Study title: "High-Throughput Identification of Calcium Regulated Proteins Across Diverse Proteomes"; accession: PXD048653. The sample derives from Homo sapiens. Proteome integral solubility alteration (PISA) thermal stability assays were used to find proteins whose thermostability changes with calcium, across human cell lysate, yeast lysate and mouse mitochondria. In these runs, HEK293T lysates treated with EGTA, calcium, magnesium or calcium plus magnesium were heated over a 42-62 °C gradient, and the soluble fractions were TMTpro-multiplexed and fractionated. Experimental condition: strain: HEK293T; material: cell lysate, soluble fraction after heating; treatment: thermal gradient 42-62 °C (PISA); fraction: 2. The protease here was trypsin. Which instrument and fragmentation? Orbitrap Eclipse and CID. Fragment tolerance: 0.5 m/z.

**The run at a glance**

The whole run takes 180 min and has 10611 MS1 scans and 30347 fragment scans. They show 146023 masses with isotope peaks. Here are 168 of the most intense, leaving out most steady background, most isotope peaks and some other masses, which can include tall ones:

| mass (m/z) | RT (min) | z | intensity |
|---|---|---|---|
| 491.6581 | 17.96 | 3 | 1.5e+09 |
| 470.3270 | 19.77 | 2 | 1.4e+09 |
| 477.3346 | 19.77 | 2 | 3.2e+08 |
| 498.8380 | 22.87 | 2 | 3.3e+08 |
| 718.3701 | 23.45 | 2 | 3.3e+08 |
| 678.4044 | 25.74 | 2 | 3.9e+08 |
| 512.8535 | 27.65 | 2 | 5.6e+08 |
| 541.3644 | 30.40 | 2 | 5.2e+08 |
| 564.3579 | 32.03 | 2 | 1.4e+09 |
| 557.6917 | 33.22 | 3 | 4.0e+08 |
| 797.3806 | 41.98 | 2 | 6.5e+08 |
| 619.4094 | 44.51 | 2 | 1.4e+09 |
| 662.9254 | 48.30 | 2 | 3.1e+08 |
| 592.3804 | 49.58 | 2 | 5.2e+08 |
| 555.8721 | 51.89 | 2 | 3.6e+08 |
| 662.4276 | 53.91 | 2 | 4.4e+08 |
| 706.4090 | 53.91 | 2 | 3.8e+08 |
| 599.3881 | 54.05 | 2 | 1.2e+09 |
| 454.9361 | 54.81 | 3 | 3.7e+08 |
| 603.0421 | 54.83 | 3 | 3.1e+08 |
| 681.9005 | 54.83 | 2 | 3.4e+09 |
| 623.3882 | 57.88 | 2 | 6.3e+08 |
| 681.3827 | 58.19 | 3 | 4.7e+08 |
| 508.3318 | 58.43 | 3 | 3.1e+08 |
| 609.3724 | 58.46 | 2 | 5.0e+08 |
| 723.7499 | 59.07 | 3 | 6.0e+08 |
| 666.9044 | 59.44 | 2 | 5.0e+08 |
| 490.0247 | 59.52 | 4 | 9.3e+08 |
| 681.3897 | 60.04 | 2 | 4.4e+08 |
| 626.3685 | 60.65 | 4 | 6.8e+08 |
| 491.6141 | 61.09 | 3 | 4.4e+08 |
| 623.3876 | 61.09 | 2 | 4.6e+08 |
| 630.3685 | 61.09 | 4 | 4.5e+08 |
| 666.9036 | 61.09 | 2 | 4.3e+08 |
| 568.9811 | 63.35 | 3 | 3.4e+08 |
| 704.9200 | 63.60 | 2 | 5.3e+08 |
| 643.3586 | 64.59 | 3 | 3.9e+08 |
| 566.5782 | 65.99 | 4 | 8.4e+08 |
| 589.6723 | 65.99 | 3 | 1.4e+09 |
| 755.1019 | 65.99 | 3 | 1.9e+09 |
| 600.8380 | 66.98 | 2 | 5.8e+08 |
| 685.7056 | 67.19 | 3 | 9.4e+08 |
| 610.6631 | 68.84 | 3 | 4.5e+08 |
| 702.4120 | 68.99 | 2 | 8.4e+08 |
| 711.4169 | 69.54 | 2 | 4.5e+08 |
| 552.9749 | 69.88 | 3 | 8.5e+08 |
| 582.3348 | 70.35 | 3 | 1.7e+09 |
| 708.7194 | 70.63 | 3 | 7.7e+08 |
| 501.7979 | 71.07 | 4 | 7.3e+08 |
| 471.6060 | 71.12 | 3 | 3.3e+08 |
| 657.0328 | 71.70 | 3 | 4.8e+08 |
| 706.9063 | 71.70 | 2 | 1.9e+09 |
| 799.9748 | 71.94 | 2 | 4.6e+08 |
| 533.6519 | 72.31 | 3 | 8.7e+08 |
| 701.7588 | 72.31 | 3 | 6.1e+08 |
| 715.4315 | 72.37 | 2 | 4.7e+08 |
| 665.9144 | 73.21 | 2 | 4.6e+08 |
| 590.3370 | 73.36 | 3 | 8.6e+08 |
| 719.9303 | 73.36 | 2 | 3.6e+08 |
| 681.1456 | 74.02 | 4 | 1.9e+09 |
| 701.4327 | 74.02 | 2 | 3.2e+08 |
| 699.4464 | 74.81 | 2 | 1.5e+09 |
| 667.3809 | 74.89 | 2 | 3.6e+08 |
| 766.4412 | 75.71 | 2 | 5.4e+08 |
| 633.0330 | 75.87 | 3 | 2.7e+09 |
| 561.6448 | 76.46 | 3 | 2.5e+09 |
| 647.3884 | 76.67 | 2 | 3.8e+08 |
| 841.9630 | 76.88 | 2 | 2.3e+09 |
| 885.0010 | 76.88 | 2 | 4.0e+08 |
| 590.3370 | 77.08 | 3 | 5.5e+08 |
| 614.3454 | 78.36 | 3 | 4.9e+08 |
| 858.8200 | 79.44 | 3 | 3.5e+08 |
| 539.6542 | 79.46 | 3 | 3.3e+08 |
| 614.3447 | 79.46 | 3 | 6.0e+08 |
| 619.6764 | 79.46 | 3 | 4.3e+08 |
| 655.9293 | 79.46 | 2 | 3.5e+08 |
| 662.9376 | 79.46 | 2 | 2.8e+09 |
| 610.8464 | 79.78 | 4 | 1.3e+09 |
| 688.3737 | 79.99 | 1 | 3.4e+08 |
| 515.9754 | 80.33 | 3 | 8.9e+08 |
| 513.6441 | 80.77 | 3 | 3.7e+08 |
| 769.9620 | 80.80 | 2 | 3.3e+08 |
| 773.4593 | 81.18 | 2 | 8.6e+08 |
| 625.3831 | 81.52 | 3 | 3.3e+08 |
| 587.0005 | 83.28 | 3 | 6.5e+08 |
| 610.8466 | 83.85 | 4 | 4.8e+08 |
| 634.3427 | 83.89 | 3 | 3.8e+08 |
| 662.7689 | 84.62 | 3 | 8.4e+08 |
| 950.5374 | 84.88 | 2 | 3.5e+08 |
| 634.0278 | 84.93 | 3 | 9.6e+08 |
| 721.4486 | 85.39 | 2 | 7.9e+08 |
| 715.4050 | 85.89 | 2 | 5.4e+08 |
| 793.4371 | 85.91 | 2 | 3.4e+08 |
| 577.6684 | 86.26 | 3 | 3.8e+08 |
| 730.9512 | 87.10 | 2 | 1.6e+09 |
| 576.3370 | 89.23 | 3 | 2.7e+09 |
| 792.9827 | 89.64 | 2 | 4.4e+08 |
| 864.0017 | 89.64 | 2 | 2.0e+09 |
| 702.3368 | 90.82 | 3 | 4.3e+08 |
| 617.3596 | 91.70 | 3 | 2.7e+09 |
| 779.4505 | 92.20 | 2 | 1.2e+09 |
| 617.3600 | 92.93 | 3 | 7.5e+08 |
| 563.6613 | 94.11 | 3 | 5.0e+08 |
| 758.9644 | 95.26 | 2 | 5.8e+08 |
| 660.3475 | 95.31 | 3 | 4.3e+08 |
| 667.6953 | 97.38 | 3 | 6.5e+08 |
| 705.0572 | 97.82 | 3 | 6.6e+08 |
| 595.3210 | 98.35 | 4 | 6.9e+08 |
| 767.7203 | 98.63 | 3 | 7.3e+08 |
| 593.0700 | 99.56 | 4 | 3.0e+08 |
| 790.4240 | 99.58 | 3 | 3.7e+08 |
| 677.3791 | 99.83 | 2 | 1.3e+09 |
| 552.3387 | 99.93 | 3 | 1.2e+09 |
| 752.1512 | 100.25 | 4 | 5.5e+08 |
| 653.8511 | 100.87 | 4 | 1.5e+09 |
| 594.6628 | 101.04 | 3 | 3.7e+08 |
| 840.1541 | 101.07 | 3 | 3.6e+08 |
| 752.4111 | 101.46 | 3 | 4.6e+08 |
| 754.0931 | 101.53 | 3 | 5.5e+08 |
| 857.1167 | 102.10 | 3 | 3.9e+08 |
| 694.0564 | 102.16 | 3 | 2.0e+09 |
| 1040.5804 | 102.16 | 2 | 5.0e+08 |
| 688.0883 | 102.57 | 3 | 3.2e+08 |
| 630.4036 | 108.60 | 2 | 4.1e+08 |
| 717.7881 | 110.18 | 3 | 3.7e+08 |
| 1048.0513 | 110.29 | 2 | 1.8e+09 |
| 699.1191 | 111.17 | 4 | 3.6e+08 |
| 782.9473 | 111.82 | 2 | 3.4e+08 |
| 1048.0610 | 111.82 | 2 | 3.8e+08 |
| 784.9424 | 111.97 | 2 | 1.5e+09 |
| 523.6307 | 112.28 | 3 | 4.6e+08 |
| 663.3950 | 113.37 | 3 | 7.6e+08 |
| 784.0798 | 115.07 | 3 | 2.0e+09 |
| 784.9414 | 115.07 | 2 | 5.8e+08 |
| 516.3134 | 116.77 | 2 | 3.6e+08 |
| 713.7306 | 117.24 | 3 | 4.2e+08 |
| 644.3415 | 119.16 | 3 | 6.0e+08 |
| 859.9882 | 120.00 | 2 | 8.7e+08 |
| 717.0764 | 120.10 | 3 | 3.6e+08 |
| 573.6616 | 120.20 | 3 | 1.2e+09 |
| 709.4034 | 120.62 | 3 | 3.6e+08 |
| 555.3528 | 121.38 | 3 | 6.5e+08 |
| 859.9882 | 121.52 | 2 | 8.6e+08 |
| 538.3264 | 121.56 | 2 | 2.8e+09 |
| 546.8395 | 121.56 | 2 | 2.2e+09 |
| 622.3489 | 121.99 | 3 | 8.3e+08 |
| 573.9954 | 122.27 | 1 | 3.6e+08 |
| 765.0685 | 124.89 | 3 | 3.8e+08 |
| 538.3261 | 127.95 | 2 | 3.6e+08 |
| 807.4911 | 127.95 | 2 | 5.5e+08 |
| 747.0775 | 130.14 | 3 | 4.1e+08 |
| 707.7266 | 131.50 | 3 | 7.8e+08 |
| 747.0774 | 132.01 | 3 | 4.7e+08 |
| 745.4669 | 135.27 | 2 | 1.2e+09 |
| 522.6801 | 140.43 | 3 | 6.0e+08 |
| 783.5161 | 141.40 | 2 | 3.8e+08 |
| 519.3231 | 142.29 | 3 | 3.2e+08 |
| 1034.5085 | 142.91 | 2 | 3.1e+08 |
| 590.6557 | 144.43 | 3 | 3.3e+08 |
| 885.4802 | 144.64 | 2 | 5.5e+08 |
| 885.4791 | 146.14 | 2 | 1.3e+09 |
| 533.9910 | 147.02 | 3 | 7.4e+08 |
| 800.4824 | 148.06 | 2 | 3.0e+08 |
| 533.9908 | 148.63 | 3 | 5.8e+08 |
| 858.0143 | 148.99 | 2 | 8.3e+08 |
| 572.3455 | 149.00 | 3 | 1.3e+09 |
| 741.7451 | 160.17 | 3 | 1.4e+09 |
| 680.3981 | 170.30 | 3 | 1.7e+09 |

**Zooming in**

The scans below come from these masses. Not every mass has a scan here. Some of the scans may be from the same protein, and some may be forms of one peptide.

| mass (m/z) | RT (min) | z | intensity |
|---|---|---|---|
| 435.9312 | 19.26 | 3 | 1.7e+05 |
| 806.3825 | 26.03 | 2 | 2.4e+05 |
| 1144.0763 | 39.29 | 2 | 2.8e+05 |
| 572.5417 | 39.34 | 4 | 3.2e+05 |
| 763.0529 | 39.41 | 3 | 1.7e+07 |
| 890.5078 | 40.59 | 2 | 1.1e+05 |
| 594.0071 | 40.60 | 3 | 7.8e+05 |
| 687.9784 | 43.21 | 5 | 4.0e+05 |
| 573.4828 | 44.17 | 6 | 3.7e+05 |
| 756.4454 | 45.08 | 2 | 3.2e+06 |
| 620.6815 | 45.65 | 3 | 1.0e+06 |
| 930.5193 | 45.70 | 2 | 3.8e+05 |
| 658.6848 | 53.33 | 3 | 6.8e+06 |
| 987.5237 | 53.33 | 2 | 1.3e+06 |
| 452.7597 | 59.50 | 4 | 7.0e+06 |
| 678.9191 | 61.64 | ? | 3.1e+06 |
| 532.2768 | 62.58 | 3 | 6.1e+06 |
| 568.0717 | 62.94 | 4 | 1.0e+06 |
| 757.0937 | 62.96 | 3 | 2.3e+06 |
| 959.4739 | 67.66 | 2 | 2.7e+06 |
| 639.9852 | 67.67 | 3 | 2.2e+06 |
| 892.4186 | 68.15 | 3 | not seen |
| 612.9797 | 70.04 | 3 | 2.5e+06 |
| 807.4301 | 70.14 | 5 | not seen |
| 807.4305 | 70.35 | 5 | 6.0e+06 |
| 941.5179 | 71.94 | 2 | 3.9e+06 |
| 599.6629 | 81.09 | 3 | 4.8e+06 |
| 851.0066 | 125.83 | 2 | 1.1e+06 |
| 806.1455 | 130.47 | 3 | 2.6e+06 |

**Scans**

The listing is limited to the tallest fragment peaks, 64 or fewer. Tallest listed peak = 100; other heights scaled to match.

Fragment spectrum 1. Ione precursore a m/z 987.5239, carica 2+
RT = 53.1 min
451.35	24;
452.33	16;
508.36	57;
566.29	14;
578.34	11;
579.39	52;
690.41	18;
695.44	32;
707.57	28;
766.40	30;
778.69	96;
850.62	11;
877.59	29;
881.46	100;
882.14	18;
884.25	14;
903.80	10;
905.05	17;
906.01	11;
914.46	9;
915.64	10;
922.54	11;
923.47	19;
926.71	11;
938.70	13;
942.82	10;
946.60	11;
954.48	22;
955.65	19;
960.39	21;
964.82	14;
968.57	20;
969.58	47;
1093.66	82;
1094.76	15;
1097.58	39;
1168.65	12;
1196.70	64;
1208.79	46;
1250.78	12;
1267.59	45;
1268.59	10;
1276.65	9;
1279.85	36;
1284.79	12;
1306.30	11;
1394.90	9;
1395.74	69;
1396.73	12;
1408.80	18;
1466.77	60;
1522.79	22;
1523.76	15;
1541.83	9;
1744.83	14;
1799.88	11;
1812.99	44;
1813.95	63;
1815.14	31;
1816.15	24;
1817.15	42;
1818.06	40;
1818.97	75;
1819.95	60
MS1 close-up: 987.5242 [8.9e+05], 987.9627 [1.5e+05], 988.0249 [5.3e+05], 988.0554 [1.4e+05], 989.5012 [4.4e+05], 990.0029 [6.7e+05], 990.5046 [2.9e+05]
Identified fragments: 451.35 [y1] | 452.33 [b1] | 508.36 [y2] | 566.29 [b2] | 579.39 [y3] | 690.41 [y4-NH3] | 695.44 [b3] | 707.57 [y4] | 766.40 [b4] | 778.69 [y5] | 877.59 [y6] | 881.46 [b5] | 968.57 [b6] | 1093.66 [y8] | 1094.76 [y8 13C] | 1097.58 [b7] | 1168.65 [a8] | 1196.70 [b8] | 1208.79 [y9] | 1267.59 [b9] | 1268.59 [b9 13C] | 1279.85 [y10] | 1395.74 [b10] | 1396.73 [b10 13C] | 1408.80 [y11] | 1466.77 [b11] | 1522.79 [y12]
Suggested sequence: [TMTpro]-FNEADSEVAQAGK[TMTpro]
P(correct): 0.99
Source protein: Isoform Beta of E3 ubiquitin-protein ligase TRIM33 (TRIM33, Q9UPN9-2)

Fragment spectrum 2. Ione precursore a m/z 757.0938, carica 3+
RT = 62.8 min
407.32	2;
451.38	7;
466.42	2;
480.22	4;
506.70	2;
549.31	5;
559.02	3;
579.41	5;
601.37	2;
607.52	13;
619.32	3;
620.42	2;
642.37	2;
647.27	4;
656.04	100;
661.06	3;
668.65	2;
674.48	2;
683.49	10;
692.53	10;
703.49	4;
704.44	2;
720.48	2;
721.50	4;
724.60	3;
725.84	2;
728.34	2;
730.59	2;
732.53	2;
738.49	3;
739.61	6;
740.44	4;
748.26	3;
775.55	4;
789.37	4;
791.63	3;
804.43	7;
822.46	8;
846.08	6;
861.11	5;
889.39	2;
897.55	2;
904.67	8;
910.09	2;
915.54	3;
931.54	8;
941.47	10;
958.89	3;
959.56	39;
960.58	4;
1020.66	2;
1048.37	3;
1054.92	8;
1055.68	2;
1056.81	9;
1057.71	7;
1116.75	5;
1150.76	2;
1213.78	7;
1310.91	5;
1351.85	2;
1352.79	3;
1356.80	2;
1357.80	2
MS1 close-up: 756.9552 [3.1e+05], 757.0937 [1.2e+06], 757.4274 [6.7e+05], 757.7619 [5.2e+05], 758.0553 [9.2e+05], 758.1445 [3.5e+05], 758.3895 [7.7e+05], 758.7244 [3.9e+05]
Identified fragments: 451.38 [y1] | 549.31 [b2] | 559.02 [y7^2+] | 579.41 [y2] | 607.52 [y8^2+] | 656.04 [y9^2+] | 683.49 [b10^2+] | 692.53 [y3] | 703.49 [b4-H2O] | 704.44 [b4-H2O 13C] | 721.50 [b4] | 724.60 [y10^2+] | 789.37 [b12^2+] | 791.63 [y4] | 804.43 [b5-H2O] | 822.46 [b5] | 846.08 [b13^2+] | 861.11 [y13^2+] | 904.67 [y5] | 931.54 [a6] | 941.47 [b6-H2O] | 959.56 [b6] | 960.58 [b6 13C] | 1116.75 [y7] | 1213.78 [y8] | 1310.91 [y9]
Suggested sequence: [TMTpro]-EDATTHPPPDLVLQK[TMTpro]
P(correct): 0.99
Source protein: Protein unc-13 homolog B (UNC13B, O14795)

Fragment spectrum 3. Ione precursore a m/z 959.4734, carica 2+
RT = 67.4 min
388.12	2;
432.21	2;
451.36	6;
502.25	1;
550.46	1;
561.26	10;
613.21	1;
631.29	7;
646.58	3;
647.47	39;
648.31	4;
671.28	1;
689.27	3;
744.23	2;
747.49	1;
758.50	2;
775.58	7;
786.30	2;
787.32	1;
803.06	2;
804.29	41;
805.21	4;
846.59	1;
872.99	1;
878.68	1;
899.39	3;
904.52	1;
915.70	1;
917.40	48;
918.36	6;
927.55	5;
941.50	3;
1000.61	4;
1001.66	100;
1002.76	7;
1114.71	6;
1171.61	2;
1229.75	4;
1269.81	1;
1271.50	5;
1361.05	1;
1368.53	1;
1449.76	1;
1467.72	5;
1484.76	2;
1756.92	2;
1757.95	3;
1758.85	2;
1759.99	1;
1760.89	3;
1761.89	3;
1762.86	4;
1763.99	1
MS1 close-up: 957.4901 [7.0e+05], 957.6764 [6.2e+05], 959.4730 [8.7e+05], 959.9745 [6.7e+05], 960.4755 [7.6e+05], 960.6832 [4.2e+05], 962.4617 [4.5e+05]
Identified fragments: 432.21 [b3] | 451.36 [y1] | 550.46 [y2] | 561.26 [b4] | 647.47 [y3] | 648.31 [y3 13C] | 671.28 [b5-H2O] | 689.27 [b5] | 744.23 [y10^2+] | 758.50 [y4-NH3] | 775.58 [y4] | 786.30 [b6-H2O] | 804.29 [b6] | 805.21 [b6 13C] | 899.39 [b7-H2O] | 917.40 [b7] | 918.36 [b7 13C] | 1001.66 [y6] | 1002.76 [y6 13C] | 1114.71 [y7] | 1229.75 [y8] | 1271.50 [b10] | 1467.72 [b12]
Suggested sequence: [Acetyl]-MEEEQDLPEQPVK[TMTpro]
P(correct): 0.99
Source protein: Protein phosphatase EYA3 (EYA3, Q99504)

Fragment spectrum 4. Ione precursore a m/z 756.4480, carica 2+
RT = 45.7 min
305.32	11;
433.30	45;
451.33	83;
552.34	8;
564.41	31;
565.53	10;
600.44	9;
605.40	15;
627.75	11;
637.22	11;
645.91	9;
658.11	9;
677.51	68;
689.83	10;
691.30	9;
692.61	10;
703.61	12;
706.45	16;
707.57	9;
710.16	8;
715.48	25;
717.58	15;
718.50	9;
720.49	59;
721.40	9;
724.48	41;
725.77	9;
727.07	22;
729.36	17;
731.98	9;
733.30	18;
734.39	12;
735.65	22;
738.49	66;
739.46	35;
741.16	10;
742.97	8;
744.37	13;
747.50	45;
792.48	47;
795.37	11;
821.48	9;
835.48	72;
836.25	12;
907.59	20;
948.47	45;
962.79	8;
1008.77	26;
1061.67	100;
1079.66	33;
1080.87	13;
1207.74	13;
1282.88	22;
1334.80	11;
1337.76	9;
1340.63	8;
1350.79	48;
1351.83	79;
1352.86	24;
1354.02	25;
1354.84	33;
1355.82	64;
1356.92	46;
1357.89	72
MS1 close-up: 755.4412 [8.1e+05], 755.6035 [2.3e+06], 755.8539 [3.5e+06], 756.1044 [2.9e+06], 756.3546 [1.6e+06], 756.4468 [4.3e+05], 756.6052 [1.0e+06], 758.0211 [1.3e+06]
Identified fragments: 433.30 [b1] | 451.33 [y1] | 564.41 [y2] | 565.53 [y2 13C] | 605.40 [b3] | 677.51 [y3] | 720.49 [b4] | 721.40 [b4 13C] | 747.50 [prec-H2O^2+] | 792.48 [y4] | 835.48 [b5] | 907.59 [y5] | 948.47 [b6] | 1061.67 [b7] | 1079.66 [y7]
Suggested sequence: [TMTpro]-QATDDIIK[TMTpro]
P(correct): 0.99
Source protein: Intraflagellar transport protein 74 homolog (IFT74, Q96LB3)

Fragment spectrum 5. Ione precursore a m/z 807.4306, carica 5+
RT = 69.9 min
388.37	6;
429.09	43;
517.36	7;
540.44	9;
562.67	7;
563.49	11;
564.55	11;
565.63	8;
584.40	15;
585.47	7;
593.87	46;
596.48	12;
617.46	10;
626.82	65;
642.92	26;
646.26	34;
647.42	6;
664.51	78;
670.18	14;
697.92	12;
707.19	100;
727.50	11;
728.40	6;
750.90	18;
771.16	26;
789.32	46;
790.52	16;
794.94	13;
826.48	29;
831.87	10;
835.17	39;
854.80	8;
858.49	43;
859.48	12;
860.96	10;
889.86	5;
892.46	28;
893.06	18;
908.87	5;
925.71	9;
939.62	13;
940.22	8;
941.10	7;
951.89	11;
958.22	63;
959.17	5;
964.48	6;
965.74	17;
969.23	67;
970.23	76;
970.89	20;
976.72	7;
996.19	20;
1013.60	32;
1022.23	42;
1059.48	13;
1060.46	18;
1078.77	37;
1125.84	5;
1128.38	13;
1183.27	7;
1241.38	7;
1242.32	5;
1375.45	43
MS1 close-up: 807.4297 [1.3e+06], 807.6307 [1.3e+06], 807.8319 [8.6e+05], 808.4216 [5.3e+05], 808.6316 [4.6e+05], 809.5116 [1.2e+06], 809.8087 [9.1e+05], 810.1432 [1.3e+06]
Identified fragments: 517.36 [y4] | 642.92 [b3^2+] | 646.26 [y5] | 647.42 [y5 13C] | 727.50 [y9^2+] | 750.90 [b11^3+] | 771.16 [y10^2+] | 789.32 [b12^3+] | 831.87 [b13^3+] | 835.17 [y11^2+] | 858.49 [y7] | 859.48 [y7 13C] | 860.96 [b14^3+] | 889.86 [b7^2+] | 892.46 [y12^2+] | 939.62 [b8^2+] | 958.22 [y13^2+] | 996.19 [b9^2+] | 1022.23 [y14^2+] | 1059.48 [b16^3+] | 1060.46 [b10^2+] | 1078.77 [y15^2+] | 1125.84 [b11^2+] | 1128.38 [y16^2+] | 1183.27 [b12^2+] | 1375.45 [y20^2+]
Suggested sequence: [TMTpro]-K[TMTpro]K[TMTpro]N[Deamidated]GNYC[Carbamidomethyl]VLQMDQSYK[TMTpro]PDENEVR
P(correct): 0.90
Lower-ranked matches: [TMTpro]-K[TMTpro]K[TMTpro]NGN[Deamidated]YC[Carbamidomethyl]VLQMDQSYK[TMTpro]PDENEVR 0.05
Source protein: Bifunctional purine biosynthesis protein ATIC (ATIC, P31939)

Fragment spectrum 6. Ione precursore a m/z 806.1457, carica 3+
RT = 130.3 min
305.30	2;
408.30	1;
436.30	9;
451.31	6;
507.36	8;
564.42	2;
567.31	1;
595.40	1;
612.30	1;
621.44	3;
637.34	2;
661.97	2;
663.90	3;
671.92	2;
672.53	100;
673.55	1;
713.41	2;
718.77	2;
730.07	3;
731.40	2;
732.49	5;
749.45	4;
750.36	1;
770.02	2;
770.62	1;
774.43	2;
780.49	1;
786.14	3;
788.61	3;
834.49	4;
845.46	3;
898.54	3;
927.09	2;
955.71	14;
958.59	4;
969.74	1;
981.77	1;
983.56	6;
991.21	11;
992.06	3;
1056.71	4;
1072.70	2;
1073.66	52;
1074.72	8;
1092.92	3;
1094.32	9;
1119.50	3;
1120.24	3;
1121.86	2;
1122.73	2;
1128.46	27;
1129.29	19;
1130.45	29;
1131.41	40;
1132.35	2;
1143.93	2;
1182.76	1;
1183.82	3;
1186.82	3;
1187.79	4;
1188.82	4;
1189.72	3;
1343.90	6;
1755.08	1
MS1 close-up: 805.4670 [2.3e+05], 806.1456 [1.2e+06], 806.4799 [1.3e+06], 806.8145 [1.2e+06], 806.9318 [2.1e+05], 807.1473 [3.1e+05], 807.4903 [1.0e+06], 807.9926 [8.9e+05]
Identified fragments: 436.30 [b1] | 451.31 [y1] | 507.36 [b2] | 564.42 [y2] | 621.44 [y3] | 672.53 [y9^2+] | 730.07 [y10^2+] | 749.45 [y4] | 750.36 [y4 13C] | 845.46 [b5] | 927.09 [b14^2+] | 955.71 [y14^2+] | 958.59 [b6] | 983.56 [b15^2+] | 991.21 [y15^2+] | 1073.66 [b7] | 1074.72 [b7 13C] | 1343.90 [y9]
Suggested sequence: [TMTpro]-MAPQLIDPVRLEQGIK[TMTpro]
P(correct): 0.99
Source protein: Zinc finger and BTB domain-containing protein 2 (ZBTB2, Q8N680)

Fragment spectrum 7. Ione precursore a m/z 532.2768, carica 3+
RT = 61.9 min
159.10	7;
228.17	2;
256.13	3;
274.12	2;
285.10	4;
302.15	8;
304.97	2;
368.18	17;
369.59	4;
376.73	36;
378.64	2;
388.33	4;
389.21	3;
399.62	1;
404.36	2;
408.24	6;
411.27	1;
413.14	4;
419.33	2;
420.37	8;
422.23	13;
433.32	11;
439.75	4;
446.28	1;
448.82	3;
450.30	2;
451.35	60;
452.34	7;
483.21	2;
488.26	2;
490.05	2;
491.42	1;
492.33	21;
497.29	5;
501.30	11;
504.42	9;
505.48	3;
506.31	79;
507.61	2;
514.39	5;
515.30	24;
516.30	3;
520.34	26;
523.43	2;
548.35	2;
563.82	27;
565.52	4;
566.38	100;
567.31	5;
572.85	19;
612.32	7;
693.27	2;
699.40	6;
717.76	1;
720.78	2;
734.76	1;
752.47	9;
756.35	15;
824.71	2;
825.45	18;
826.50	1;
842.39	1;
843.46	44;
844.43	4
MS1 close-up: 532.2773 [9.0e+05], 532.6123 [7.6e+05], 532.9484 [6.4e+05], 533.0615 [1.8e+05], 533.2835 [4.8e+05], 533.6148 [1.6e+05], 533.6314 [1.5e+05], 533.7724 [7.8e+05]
Identified fragments: 159.10 [W immonium] | 376.73 [y3^2+] | 420.37 [y4^2+] | 422.23 [b5^2+] | 433.32 [y1-H2O] | 448.82 [y5^2+] | 451.35 [y1] | 492.33 [y6^2+] | 506.31 [b6-H2O^2+] | 515.30 [b6^2+] | 566.38 [y2] | 567.31 [y2 13C] | 612.32 [b2] | 699.40 [b3] | 752.47 [y3] | 756.35 [b4] | 825.45 [b5-H2O] | 826.50 [b5-H2O 13C] | 843.46 [b5] | 844.43 [b5 13C]
Suggested sequence: [TMTpro]-FC[Carbamidomethyl]SGSWDK[TMTpro]
P(correct): 0.99
Source protein: Ribosome biogenesis protein WDR12 (WDR12, Q9GZL7)

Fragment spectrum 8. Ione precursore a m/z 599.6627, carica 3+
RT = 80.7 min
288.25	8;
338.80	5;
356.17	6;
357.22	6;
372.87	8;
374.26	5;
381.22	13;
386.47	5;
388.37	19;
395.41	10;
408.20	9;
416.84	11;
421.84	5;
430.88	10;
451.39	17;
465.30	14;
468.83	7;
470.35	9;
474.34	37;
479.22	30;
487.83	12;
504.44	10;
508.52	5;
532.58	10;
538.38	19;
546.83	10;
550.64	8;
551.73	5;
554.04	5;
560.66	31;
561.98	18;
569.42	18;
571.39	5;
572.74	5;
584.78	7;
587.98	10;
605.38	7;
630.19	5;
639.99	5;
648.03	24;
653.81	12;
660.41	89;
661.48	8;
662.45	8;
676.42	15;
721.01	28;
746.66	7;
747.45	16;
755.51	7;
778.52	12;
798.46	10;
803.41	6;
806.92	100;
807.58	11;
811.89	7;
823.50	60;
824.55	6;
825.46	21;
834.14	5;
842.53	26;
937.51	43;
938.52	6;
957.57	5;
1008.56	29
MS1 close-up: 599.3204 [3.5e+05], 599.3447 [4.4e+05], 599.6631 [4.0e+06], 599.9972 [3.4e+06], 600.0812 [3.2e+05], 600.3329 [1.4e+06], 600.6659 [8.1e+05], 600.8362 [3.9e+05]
Identified fragments: 288.25 [y2] | 357.22 [b4] | 395.41 [b5^2+] | 421.84 [b6-H2O^2+] | 430.88 [b6^2+] | 474.34 [y3] | 487.83 [b7^2+] | 538.38 [y10^3+] | 569.42 [b8^2+] | 660.41 [y4] | 661.48 [y4 13C] | 662.45 [b9^2+] | 721.01 [y8^2+] | 755.51 [b10^2+] | 778.52 [y9^2+] | 806.92 [y10^2+] | 811.89 [b11^2+] | 823.50 [y5] | 824.55 [y5 13C] | 842.53 [y11^2+ or b6-H2O] | 937.51 [y6] | 938.52 [y6 13C] | 957.57 [b7-NH3] | 1008.56 [y7]
Suggested sequence: LAGDK[TMTpro]ANYWWLR
P(correct): 0.99
Source protein: Bifunctional purine biosynthesis protein ATIC (ATIC, P31939)

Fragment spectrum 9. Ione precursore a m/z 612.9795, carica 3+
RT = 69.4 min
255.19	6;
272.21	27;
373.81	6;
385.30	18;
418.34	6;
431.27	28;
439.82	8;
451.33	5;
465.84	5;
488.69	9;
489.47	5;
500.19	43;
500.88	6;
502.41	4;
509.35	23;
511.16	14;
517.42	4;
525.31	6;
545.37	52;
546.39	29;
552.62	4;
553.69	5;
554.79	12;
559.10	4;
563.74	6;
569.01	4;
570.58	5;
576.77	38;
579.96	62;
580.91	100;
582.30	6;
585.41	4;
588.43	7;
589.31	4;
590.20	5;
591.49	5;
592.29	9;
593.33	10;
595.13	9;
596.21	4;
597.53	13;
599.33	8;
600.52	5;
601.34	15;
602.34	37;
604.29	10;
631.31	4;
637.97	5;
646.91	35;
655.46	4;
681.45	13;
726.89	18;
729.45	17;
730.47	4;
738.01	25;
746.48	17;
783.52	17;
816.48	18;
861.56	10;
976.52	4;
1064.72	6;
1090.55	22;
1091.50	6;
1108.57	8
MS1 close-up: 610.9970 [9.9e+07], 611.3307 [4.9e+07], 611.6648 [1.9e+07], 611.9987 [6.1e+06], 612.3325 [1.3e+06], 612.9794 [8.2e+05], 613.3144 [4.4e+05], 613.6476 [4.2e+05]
Identified fragments: 255.19 [y2-NH3] | 272.21 [y2] | 385.30 [y3] | 418.34 [b1] | 431.27 [b5^2+] | 488.69 [y8^2+] | 502.41 [b6-H2O^2+] | 511.16 [b6^2+] | 545.37 [y4] | 554.79 [b7^2+] | 726.89 [b10^2+] | 729.45 [y6] | 730.47 [y6 13C] | 746.48 [b4] | 783.52 [b11^2+] | 816.48 [y7] | 861.56 [b5] | 976.52 [y8] | 1090.55 [b7-H2O] | 1108.57 [b7]
Suggested sequence: [TMTpro]-LQAEDC[Carbamidomethyl]SIAC[Carbamidomethyl]LPR
P(correct): 0.99
Source protein: Receptor-type tyrosine-protein phosphatase kappa (PTPRK, Q15262)

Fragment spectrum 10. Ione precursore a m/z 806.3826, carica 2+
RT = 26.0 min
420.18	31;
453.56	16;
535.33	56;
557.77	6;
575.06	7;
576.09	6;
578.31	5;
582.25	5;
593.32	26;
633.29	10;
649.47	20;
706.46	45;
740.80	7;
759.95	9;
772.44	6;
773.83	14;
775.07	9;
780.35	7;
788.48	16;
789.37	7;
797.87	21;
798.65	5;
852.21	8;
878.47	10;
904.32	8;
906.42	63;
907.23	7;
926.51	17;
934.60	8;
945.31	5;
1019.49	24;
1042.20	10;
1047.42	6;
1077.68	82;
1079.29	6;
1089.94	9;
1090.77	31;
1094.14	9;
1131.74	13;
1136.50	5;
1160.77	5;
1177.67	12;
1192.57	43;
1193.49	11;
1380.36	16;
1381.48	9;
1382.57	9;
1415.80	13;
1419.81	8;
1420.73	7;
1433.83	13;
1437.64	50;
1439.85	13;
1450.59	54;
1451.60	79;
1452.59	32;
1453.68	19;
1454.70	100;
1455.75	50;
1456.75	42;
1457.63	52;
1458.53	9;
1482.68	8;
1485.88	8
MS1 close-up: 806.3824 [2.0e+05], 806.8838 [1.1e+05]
Identified fragments: 420.18 [b1] | 535.33 [b2] | 593.32 [y5] | 649.47 [b3] | 706.46 [y6] | 878.47 [a5] | 906.42 [b5] | 907.23 [b5 13C] | 1019.49 [b6] | 1077.68 [y9] | 1177.67 [b8] | 1192.57 [y10] | 1193.49 [y10 13C] | 1437.64 [b10]
Suggested sequence: [TMTpro]-DDNQEIASMER
P(correct): 0.99
Source protein: Intraflagellar transport protein 74 homolog (IFT74, Q96LB3)

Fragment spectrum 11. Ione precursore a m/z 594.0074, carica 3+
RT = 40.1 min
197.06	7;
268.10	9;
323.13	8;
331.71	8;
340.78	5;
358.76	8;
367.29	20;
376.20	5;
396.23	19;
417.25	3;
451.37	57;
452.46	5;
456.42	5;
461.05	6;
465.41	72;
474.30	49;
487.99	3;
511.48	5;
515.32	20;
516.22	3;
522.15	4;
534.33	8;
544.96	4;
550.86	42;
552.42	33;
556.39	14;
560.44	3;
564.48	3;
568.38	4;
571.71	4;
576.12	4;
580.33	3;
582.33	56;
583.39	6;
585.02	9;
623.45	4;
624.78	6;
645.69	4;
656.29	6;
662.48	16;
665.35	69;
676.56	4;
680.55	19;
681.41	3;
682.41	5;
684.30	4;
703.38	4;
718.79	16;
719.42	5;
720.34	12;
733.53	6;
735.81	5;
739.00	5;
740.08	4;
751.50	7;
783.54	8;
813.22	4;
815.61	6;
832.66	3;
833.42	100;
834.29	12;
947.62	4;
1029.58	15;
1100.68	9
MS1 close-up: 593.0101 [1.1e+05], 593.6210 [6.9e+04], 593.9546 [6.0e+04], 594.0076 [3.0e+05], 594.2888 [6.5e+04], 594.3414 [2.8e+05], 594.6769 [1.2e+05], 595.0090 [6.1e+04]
Identified fragments: 340.78 [y3^2+] | 451.37 [y1] | 452.46 [y1 13C] | 465.41 [y6-H2O^2+ or b6^2+] | 474.30 [y6^2+] | 515.32 [b7^2+] | 534.33 [y2-H2O] | 550.86 [b8^2+] | 552.42 [y2] | 662.48 [y3-H2O] | 665.35 [b10^2+] | 680.55 [y3] | 703.38 [b4-NH3] | 720.34 [b4] | 733.53 [y4-H2O] | 751.50 [y4] | 833.42 [b5] | 834.29 [b5 13C] | 947.62 [y6] | 1029.58 [b7] | 1100.68 [b8]
Suggested sequence: [TMTpro]-NGEDIPVAQTK[TMTpro]
P(correct): 0.99
Source protein: Receptor-type tyrosine-protein phosphatase kappa (PTPRK, Q15262)

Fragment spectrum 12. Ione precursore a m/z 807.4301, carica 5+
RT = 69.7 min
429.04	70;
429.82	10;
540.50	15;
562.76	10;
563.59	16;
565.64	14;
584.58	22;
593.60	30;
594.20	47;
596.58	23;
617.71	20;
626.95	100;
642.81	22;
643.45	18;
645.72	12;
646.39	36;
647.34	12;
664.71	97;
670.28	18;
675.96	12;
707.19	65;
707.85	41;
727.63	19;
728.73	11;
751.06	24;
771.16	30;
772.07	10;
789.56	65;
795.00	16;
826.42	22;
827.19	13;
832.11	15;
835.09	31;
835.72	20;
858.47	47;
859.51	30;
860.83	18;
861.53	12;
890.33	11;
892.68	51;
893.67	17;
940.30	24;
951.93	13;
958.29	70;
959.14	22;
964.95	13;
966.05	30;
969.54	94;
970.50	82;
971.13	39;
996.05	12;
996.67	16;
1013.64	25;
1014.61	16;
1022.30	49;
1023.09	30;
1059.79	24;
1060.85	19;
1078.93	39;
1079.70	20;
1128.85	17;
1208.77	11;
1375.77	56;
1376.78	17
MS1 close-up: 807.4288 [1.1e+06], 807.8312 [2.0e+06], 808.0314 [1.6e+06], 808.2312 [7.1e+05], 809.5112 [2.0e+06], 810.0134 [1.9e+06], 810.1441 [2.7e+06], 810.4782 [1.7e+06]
Same precursor as scan 5 and at about the same time. The peaks in common include scan 5's y7, y9^2+, y10^2+, y11^2+, y12^2+, y13^2+, y14^2+ and y15^2+.
Identified fragments: 646.39 [y5] | 647.34 [y5 13C] | 727.63 [y9^2+] | 751.06 [b11^3+] | 771.16 [y10^2+] | 832.11 [b13^3+] | 835.09 [y11^2+] | 858.47 [y7] | 859.51 [y7 13C] | 890.33 [b7^2+] | 892.68 [y12^2+] | 958.29 [y13^2+] | 996.05 [b9^2+] | 1022.30 [y14^2+] | 1078.93 [y15^2+]
Suggested sequence: [TMTpro]-K[TMTpro]K[TMTpro]N[Deamidated]GNYC[Carbamidomethyl]VLQMDQSYK[TMTpro]PDENEVR
P(correct): 0.80
Lower-ranked matches: [TMTpro]-K[TMTpro]K[TMTpro]NGN[Deamidated]YC[Carbamidomethyl]VLQMDQSYK[TMTpro]PDENEVR 0.10
Source protein: Bifunctional purine biosynthesis protein ATIC (ATIC, P31939)

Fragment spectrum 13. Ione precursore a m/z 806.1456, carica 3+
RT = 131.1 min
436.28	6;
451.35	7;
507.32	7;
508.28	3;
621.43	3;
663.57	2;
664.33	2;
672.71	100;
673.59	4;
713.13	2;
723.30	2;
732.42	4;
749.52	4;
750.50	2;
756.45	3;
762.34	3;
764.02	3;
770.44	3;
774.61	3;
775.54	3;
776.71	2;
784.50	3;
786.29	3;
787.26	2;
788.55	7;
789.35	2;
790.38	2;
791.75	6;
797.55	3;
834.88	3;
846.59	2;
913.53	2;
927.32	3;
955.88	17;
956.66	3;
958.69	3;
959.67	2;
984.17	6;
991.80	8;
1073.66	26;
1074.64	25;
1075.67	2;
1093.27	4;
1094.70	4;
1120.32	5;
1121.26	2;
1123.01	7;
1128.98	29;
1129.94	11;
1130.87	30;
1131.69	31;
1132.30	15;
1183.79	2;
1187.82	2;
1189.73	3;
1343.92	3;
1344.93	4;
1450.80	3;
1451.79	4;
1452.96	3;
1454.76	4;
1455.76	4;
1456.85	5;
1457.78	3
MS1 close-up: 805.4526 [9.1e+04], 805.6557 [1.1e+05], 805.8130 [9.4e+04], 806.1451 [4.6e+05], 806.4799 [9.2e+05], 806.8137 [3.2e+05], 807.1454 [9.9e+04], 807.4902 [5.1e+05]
Same precursor as scan 6. Shared peaks include that scan's b6, b7, y1, y3, y4, y9, y9^2+ and y14^2+.
Identified fragments: 436.28 [b1] | 451.35 [y1] | 507.32 [b2] | 508.28 [b2 13C] | 621.43 [y3] | 672.71 [y9^2+] | 732.42 [b4] | 749.52 [y4] | 750.50 [y4 13C] | 955.88 [y14^2+] | 958.69 [b6] | 1073.66 [b7] | 1343.92 [y9]
Suggested sequence: [TMTpro]-MAPQLIDPVRLEQGIK[TMTpro]
P(correct): 0.99
Source protein: Zinc finger and BTB domain-containing protein 2 (ZBTB2, Q8N680)

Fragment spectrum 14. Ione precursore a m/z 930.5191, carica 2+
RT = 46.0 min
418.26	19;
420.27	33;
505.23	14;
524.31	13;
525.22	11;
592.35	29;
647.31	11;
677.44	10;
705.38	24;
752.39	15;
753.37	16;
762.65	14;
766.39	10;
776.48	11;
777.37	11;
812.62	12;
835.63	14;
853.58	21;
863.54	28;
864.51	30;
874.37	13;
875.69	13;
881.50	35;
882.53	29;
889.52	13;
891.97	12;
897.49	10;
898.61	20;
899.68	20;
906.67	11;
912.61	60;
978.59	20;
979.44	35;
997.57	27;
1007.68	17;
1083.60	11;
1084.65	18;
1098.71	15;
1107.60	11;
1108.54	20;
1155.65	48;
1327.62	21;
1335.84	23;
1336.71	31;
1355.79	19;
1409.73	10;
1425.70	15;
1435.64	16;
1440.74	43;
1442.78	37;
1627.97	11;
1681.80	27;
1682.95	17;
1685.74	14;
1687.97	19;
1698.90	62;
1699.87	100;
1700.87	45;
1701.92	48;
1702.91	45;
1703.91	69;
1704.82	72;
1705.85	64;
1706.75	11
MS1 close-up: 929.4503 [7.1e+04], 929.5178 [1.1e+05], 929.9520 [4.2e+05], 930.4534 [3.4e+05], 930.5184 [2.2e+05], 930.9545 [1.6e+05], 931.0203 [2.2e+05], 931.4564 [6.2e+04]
Identified fragments: 418.26 [b1] | 505.23 [b2] | 592.35 [b3] | 677.44 [a4] | 705.38 [b4] | 766.39 [y5] | 853.58 [y6] | 863.54 [b6] | 997.57 [y8] | 1007.68 [b8] | 1098.71 [y9] | 1155.65 [y10] | 1355.79 [y12] | 1409.73 [b13] | 1425.70 [y13-NH3] | 1442.78 [y13]
Suggested sequence: [TMTpro]-LSSLGTGSSSGNGK[TMTpro]
P(correct): 0.99
Source protein: E2F-associated phosphoprotein (EAPP, Q56P03)

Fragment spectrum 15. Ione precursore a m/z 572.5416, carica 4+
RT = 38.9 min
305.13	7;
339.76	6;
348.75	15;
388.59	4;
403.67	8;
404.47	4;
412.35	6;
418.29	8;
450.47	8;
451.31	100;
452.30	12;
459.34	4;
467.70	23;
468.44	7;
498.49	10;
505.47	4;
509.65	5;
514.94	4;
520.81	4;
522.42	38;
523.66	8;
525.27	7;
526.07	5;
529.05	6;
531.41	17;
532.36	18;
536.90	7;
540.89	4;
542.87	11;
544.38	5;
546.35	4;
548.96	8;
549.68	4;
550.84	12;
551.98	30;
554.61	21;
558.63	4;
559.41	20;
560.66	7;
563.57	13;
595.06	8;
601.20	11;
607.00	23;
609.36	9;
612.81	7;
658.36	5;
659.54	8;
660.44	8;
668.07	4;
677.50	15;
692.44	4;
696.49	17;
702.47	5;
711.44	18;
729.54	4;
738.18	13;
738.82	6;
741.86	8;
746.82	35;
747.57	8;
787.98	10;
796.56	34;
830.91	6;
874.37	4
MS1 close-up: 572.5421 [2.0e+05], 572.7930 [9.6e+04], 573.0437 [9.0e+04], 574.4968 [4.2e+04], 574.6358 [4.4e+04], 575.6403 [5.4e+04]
Identified fragments: 348.75 [y4^2+] | 418.29 [b1] | 451.31 [y1] | 452.30 [y1 13C] | 522.42 [y2] | 609.36 [y3] | 612.81 [y9^2+] | 677.50 [y10^2+] | 692.44 [b3] | 696.49 [y4] | 711.44 [b9^2+] | 746.82 [b10^2+] | 796.56 [b11^2+]
Suggested sequence: [TMTpro]-LC[Carbamidomethyl]NNQEENDAVSSAK[TMTpro]
P(correct): 0.99
Source protein: UPF0489 protein C5orf22 (C5orf22, Q49AR2)

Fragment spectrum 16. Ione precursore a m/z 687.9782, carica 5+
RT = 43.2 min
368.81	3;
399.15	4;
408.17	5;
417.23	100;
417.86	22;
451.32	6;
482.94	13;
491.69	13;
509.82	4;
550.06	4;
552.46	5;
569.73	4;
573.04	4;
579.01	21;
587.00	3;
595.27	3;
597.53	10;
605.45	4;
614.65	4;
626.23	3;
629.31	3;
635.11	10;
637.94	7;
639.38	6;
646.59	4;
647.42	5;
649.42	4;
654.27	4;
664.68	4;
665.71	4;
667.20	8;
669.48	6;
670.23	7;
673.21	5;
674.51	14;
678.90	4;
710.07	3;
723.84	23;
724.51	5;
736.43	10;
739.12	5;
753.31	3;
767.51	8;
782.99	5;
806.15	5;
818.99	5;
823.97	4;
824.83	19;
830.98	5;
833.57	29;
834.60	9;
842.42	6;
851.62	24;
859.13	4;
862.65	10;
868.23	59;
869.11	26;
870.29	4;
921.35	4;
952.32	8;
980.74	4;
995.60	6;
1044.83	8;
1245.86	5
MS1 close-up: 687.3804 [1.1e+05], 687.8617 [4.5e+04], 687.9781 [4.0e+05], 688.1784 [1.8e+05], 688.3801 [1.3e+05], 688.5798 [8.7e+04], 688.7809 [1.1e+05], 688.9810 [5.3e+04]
Identified fragments: 417.23 [y5^2+] | 451.32 [y1] | 491.69 [b4^2+] | 552.46 [y2] | 597.53 [b7^2+] | 639.38 [y3] | 674.51 [b9^2+] | 723.84 [b10^2+] | 736.43 [y4] | 824.83 [b13^2+] | 833.57 [y5] | 834.60 [y5 13C] | 851.62 [y17^2+] | 868.23 [b14^2+] | 952.32 [y20^2+ or b16^2+] | 980.74 [b17^2+] | 995.60 [y21^2+] | 1245.86 [b25^2+]
Suggested sequence: [TMTpro]-K[TMTpro]TGSPGGPGVSGGSPAGGAGGGSSGLPPSTK[TMTpro]
P(correct): 0.99
Source protein: Cytoplasmic dynein 1 light intermediate chain 1 (DYNC1LI1, Q9Y6G9)

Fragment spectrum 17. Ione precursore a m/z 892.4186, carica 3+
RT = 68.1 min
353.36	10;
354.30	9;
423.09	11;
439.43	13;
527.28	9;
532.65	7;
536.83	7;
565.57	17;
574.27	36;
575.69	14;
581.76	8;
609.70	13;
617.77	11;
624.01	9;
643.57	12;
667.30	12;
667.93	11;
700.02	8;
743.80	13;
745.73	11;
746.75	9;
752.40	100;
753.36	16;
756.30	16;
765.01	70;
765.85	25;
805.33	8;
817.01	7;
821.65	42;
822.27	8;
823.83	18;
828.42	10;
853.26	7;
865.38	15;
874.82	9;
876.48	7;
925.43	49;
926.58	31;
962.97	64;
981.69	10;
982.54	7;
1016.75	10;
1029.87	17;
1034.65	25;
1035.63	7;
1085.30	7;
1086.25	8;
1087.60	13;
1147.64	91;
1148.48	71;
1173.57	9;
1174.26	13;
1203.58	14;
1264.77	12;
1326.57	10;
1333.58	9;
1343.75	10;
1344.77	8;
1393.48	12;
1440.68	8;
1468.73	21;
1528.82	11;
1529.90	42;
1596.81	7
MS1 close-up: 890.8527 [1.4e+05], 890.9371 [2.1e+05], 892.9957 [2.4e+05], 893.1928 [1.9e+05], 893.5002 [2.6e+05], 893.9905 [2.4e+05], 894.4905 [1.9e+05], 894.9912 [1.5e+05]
Identified fragments: 574.27 [b8^2+] | 643.57 [y5] | 752.40 [b4 or b11^2+] | 765.01 [y13^2+] | 821.65 [y14^2+] | 828.42 [y7] | 925.43 [y8] | 926.58 [y8 13C] | 1034.65 [b7] | 1035.63 [b7 13C] | 1085.30 [y9] | 1147.64 [b8] | 1148.48 [b8 13C] | 1174.26 [b18^2+] | 1343.75 [b10] | 1344.77 [b10 13C] | 1528.82 [y13]
Suggested sequence: [TMTpro]-C[Carbamidomethyl]ESAPGQLPVC[Carbamidomethyl]SC[Carbamidomethyl]PQGWQGPR
P(correct): 0.90
Source protein: Neurogenic locus notch homolog protein 3 (NOTCH3, Q9UM47)

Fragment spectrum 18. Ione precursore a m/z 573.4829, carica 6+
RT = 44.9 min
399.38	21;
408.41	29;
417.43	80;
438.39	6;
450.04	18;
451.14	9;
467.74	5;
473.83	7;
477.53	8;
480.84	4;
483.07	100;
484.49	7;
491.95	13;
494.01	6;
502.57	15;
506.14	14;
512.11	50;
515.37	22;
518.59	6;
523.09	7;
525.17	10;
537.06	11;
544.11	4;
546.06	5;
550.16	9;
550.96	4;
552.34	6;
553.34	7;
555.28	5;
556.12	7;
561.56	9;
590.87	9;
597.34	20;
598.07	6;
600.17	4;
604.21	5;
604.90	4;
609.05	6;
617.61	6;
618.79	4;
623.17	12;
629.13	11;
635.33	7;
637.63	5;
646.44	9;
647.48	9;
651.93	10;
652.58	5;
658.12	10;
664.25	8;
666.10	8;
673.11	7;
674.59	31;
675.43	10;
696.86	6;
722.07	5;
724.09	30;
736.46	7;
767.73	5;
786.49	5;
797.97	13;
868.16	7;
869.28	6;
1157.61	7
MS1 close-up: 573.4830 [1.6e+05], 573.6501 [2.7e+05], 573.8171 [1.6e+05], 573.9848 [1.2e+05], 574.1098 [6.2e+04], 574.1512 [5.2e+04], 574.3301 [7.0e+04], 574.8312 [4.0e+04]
Same neutral mass as scan 16, in a different charge state, but 2 min later. Recurring here: that scan's b4^2+, b7^2+, b9^2+, b10^2+, y2, y4 and y5^2+.
Identified fragments: 417.43 [y5^2+] | 491.95 [b4^2+] | 502.57 [y7^2+] | 552.34 [y2] | 597.34 [b7^2+] | 674.59 [b9^2+] | 724.09 [b10^2+] | 736.46 [y4]
Suggested sequence: [TMTpro]-K[TMTpro]TGSPGGPGVSGGSPAGGAGGGSSGLPPSTK[TMTpro]
P(correct): 0.99
Source protein: Cytoplasmic dynein 1 light intermediate chain 1 (DYNC1LI1, Q9Y6G9)

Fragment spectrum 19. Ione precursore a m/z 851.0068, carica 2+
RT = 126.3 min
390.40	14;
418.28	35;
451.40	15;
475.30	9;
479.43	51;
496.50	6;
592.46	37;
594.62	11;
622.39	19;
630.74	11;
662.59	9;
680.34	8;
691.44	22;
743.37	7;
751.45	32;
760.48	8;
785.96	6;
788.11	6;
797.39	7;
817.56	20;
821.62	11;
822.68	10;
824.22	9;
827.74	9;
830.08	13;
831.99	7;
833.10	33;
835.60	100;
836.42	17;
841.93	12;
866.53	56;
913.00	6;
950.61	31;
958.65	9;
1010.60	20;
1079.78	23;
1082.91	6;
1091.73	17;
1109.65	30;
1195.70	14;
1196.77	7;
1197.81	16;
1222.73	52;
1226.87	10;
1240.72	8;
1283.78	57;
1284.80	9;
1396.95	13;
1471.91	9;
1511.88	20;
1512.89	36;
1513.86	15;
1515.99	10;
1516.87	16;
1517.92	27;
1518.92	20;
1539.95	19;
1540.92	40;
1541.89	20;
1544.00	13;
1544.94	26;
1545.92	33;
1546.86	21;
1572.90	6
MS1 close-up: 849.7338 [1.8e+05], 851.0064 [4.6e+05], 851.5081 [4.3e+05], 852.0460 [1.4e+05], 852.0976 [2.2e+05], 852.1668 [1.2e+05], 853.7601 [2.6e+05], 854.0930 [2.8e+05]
Identified fragments: 390.40 [a1] | 418.28 [b1 or y5^2+] | 451.40 [y1] | 622.39 [b3] | 751.45 [b4] | 760.48 [y4-H2O] | 817.56 [y5-H2O] | 835.60 [y5] | 836.42 [y5 13C] | 841.93 [prec-H2O^2+] | 866.53 [b5] | 950.61 [y6] | 1079.78 [y7] | 1109.65 [a8] | 1283.78 [y9] | 1284.80 [y9 13C]
Suggested sequence: [TMTpro]-IFGEDGLTLK[TMTpro]
P(correct): 0.90
Source protein: Solute carrier family 35 member F4 (SLC35F4, A4IF30)

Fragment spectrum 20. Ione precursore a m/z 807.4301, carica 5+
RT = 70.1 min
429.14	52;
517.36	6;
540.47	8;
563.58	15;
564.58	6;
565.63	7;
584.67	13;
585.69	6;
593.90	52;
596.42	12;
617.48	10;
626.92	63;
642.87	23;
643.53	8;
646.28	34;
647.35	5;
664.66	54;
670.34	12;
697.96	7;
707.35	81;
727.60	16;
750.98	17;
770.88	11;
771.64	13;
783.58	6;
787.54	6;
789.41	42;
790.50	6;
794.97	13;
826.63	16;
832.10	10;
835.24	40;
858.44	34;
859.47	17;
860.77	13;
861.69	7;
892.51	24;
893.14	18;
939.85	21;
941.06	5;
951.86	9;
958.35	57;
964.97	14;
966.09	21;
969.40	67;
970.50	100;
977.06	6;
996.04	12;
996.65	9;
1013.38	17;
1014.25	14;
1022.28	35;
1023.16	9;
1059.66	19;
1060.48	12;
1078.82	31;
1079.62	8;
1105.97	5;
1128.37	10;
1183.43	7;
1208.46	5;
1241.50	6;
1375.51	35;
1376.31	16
The same precursor as scan 5 and at about the same time. Shared peaks include that scan's y10^2+, y11^2+, y12^2+, y13^2+, y14^2+, y15^2+, y16^2+ and y20^2+.
Identified fragments: 517.36 [y4] | 642.87 [b3^2+] | 646.28 [y5] | 647.35 [y5 13C] | 727.60 [y9^2+] | 750.98 [b11^3+] | 770.88 [y10^2+] | 789.41 [b12^3+] | 832.10 [b13^3+] | 835.24 [y11^2+] | 858.44 [y7] | 859.47 [y7 13C] | 892.51 [y12^2+] | 939.85 [b8^2+] | 958.35 [y13^2+] | 996.04 [b9^2+] | 1022.28 [y14^2+] | 1078.82 [y15^2+] | 1128.37 [y16^2+] | 1183.43 [b12^2+] | 1208.46 [y17^2+] | 1375.51 [y20^2+]
Suggested sequence: [TMTpro]-K[TMTpro]K[TMTpro]N[Deamidated]GNYC[Carbamidomethyl]VLQMDQSYK[TMTpro]PDENEVR
P(correct): 0.90
Source protein: Bifunctional purine biosynthesis protein ATIC (ATIC, P31939)

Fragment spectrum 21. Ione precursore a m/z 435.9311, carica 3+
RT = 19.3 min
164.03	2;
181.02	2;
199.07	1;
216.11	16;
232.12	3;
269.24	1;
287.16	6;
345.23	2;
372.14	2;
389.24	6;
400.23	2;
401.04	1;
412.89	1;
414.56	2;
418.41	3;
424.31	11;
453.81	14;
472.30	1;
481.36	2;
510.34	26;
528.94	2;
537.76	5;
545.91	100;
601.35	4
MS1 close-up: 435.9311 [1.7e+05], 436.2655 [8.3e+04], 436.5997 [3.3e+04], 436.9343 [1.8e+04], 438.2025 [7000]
Identified fragments: 216.11 [b2] | 232.12 [y2] | 287.16 [b3] | 389.24 [y4^2+] | 400.23 [b4] | 453.81 [y5^2+] | 481.36 [b6^2+] | 510.34 [y6^2+] | 528.94 [b7-H2O^2+] | 537.76 [b7^2+] | 545.91 [y7^2+]
Suggested sequence: SQALEK[TMTpro]LGR
P(correct): 0.99
Source protein: Protein unc-45 homolog A (UNC45A, Q9H3U1)

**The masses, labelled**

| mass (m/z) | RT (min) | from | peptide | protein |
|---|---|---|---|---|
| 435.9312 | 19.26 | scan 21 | SQALEK[TMTpro]LGR | UNC45A |
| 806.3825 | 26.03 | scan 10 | [TMTpro]-DDNQEIASMER | IFT74 |
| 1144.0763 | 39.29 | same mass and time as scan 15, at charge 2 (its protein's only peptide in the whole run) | [TMTpro]-LC[Carbamidomethyl]NNQEENDAVSSAK[TMTpro] | C5orf22 (rests on one peptide) |
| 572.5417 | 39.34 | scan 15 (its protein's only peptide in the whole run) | [TMTpro]-LC[Carbamidomethyl]NNQEENDAVSSAK[TMTpro] | C5orf22 (rests on one peptide) |
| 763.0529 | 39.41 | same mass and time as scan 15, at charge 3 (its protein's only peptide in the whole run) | [TMTpro]-LC[Carbamidomethyl]NNQEENDAVSSAK[TMTpro] | C5orf22 (rests on one peptide) |
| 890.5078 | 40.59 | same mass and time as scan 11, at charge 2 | [TMTpro]-NGEDIPVAQTK[TMTpro] | PTPRK |
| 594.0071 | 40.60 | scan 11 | [TMTpro]-NGEDIPVAQTK[TMTpro] | PTPRK |
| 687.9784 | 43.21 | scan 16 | [TMTpro]-K[TMTpro]TGSPGGPGVSGGSPAGGAGGGSSGLPPSTK[TMTpro] | DYNC1LI1 |
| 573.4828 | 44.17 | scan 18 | [TMTpro]-K[TMTpro]TGSPGGPGVSGGSPAGGAGGGSSGLPPSTK[TMTpro] | DYNC1LI1 |
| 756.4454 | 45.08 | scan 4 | [TMTpro]-QATDDIIK[TMTpro] | IFT74 |
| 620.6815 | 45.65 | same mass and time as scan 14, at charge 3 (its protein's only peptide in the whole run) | [TMTpro]-LSSLGTGSSSGNGK[TMTpro] | EAPP (rests on one peptide) |
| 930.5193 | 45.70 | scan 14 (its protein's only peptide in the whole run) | [TMTpro]-LSSLGTGSSSGNGK[TMTpro] | EAPP (rests on one peptide) |
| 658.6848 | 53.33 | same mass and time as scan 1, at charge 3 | [TMTpro]-FNEADSEVAQAGK[TMTpro] | TRIM33 |
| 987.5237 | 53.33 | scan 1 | [TMTpro]-FNEADSEVAQAGK[TMTpro] | TRIM33 |
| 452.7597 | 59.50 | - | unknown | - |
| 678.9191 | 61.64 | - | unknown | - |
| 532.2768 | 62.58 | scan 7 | [TMTpro]-FC[Carbamidomethyl]SGSWDK[TMTpro] | WDR12 |
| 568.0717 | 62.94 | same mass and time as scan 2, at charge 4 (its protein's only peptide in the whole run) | [TMTpro]-EDATTHPPPDLVLQK[TMTpro] | UNC13B (rests on one peptide) |
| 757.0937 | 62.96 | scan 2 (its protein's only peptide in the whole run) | [TMTpro]-EDATTHPPPDLVLQK[TMTpro] | UNC13B (rests on one peptide) |
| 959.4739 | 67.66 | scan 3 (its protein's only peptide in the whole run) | [Acetyl]-MEEEQDLPEQPVK[TMTpro] | EYA3 (rests on one peptide) |
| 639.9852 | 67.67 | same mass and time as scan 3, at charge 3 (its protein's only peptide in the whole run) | [Acetyl]-MEEEQDLPEQPVK[TMTpro] | EYA3 (rests on one peptide) |
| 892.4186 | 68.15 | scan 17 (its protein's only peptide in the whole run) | [TMTpro]-C[Carbamidomethyl]ESAPGQLPVC[Carbamidomethyl]SC[Carbamidomethyl]PQGWQGPR | NOTCH3 (rests on one peptide) |
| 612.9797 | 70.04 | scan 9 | [TMTpro]-LQAEDC[Carbamidomethyl]SIAC[Carbamidomethyl]LPR | PTPRK |
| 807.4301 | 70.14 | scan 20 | [TMTpro]-K[TMTpro]K[TMTpro]N[Deamidated]GNYC[Carbamidomethyl]VLQMDQSYK[TMTpro]PDENEVR | ATIC |
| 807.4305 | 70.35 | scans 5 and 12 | [TMTpro]-K[TMTpro]K[TMTpro]N[Deamidated]GNYC[Carbamidomethyl]VLQMDQSYK[TMTpro]PDENEVR (site uncertain) | ATIC |
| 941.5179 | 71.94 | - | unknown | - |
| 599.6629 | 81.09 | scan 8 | LAGDK[TMTpro]ANYWWLR | ATIC |
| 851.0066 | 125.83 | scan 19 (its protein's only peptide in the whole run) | [TMTpro]-IFGEDGLTLK[TMTpro] | SLC35F4 (rests on one peptide) |
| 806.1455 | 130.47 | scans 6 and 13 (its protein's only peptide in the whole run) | [TMTpro]-MAPQLIDPVRLEQGIK[TMTpro] | ZBTB2 (rests on one peptide) |

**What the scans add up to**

- Scans 4 and 10: 2 peptides of Intraflagellar transport protein 74 homolog (IFT74, Q96LB3). These scans cover residues 213-220 and 314-324 of its 600 residues.
- Scans 5, 8, 12 and 20: 2 peptides of Bifunctional purine biosynthesis protein ATIC (ATIC, P31939). These scans cover residues 357-379 and 457-468 of its 592 residues.
- Scans 9 and 11: 2 peptides of Receptor-type tyrosine-protein phosphatase kappa (PTPRK, Q15262). These scans cover residues 234-244 and 1187-1199 of its 1439 residues.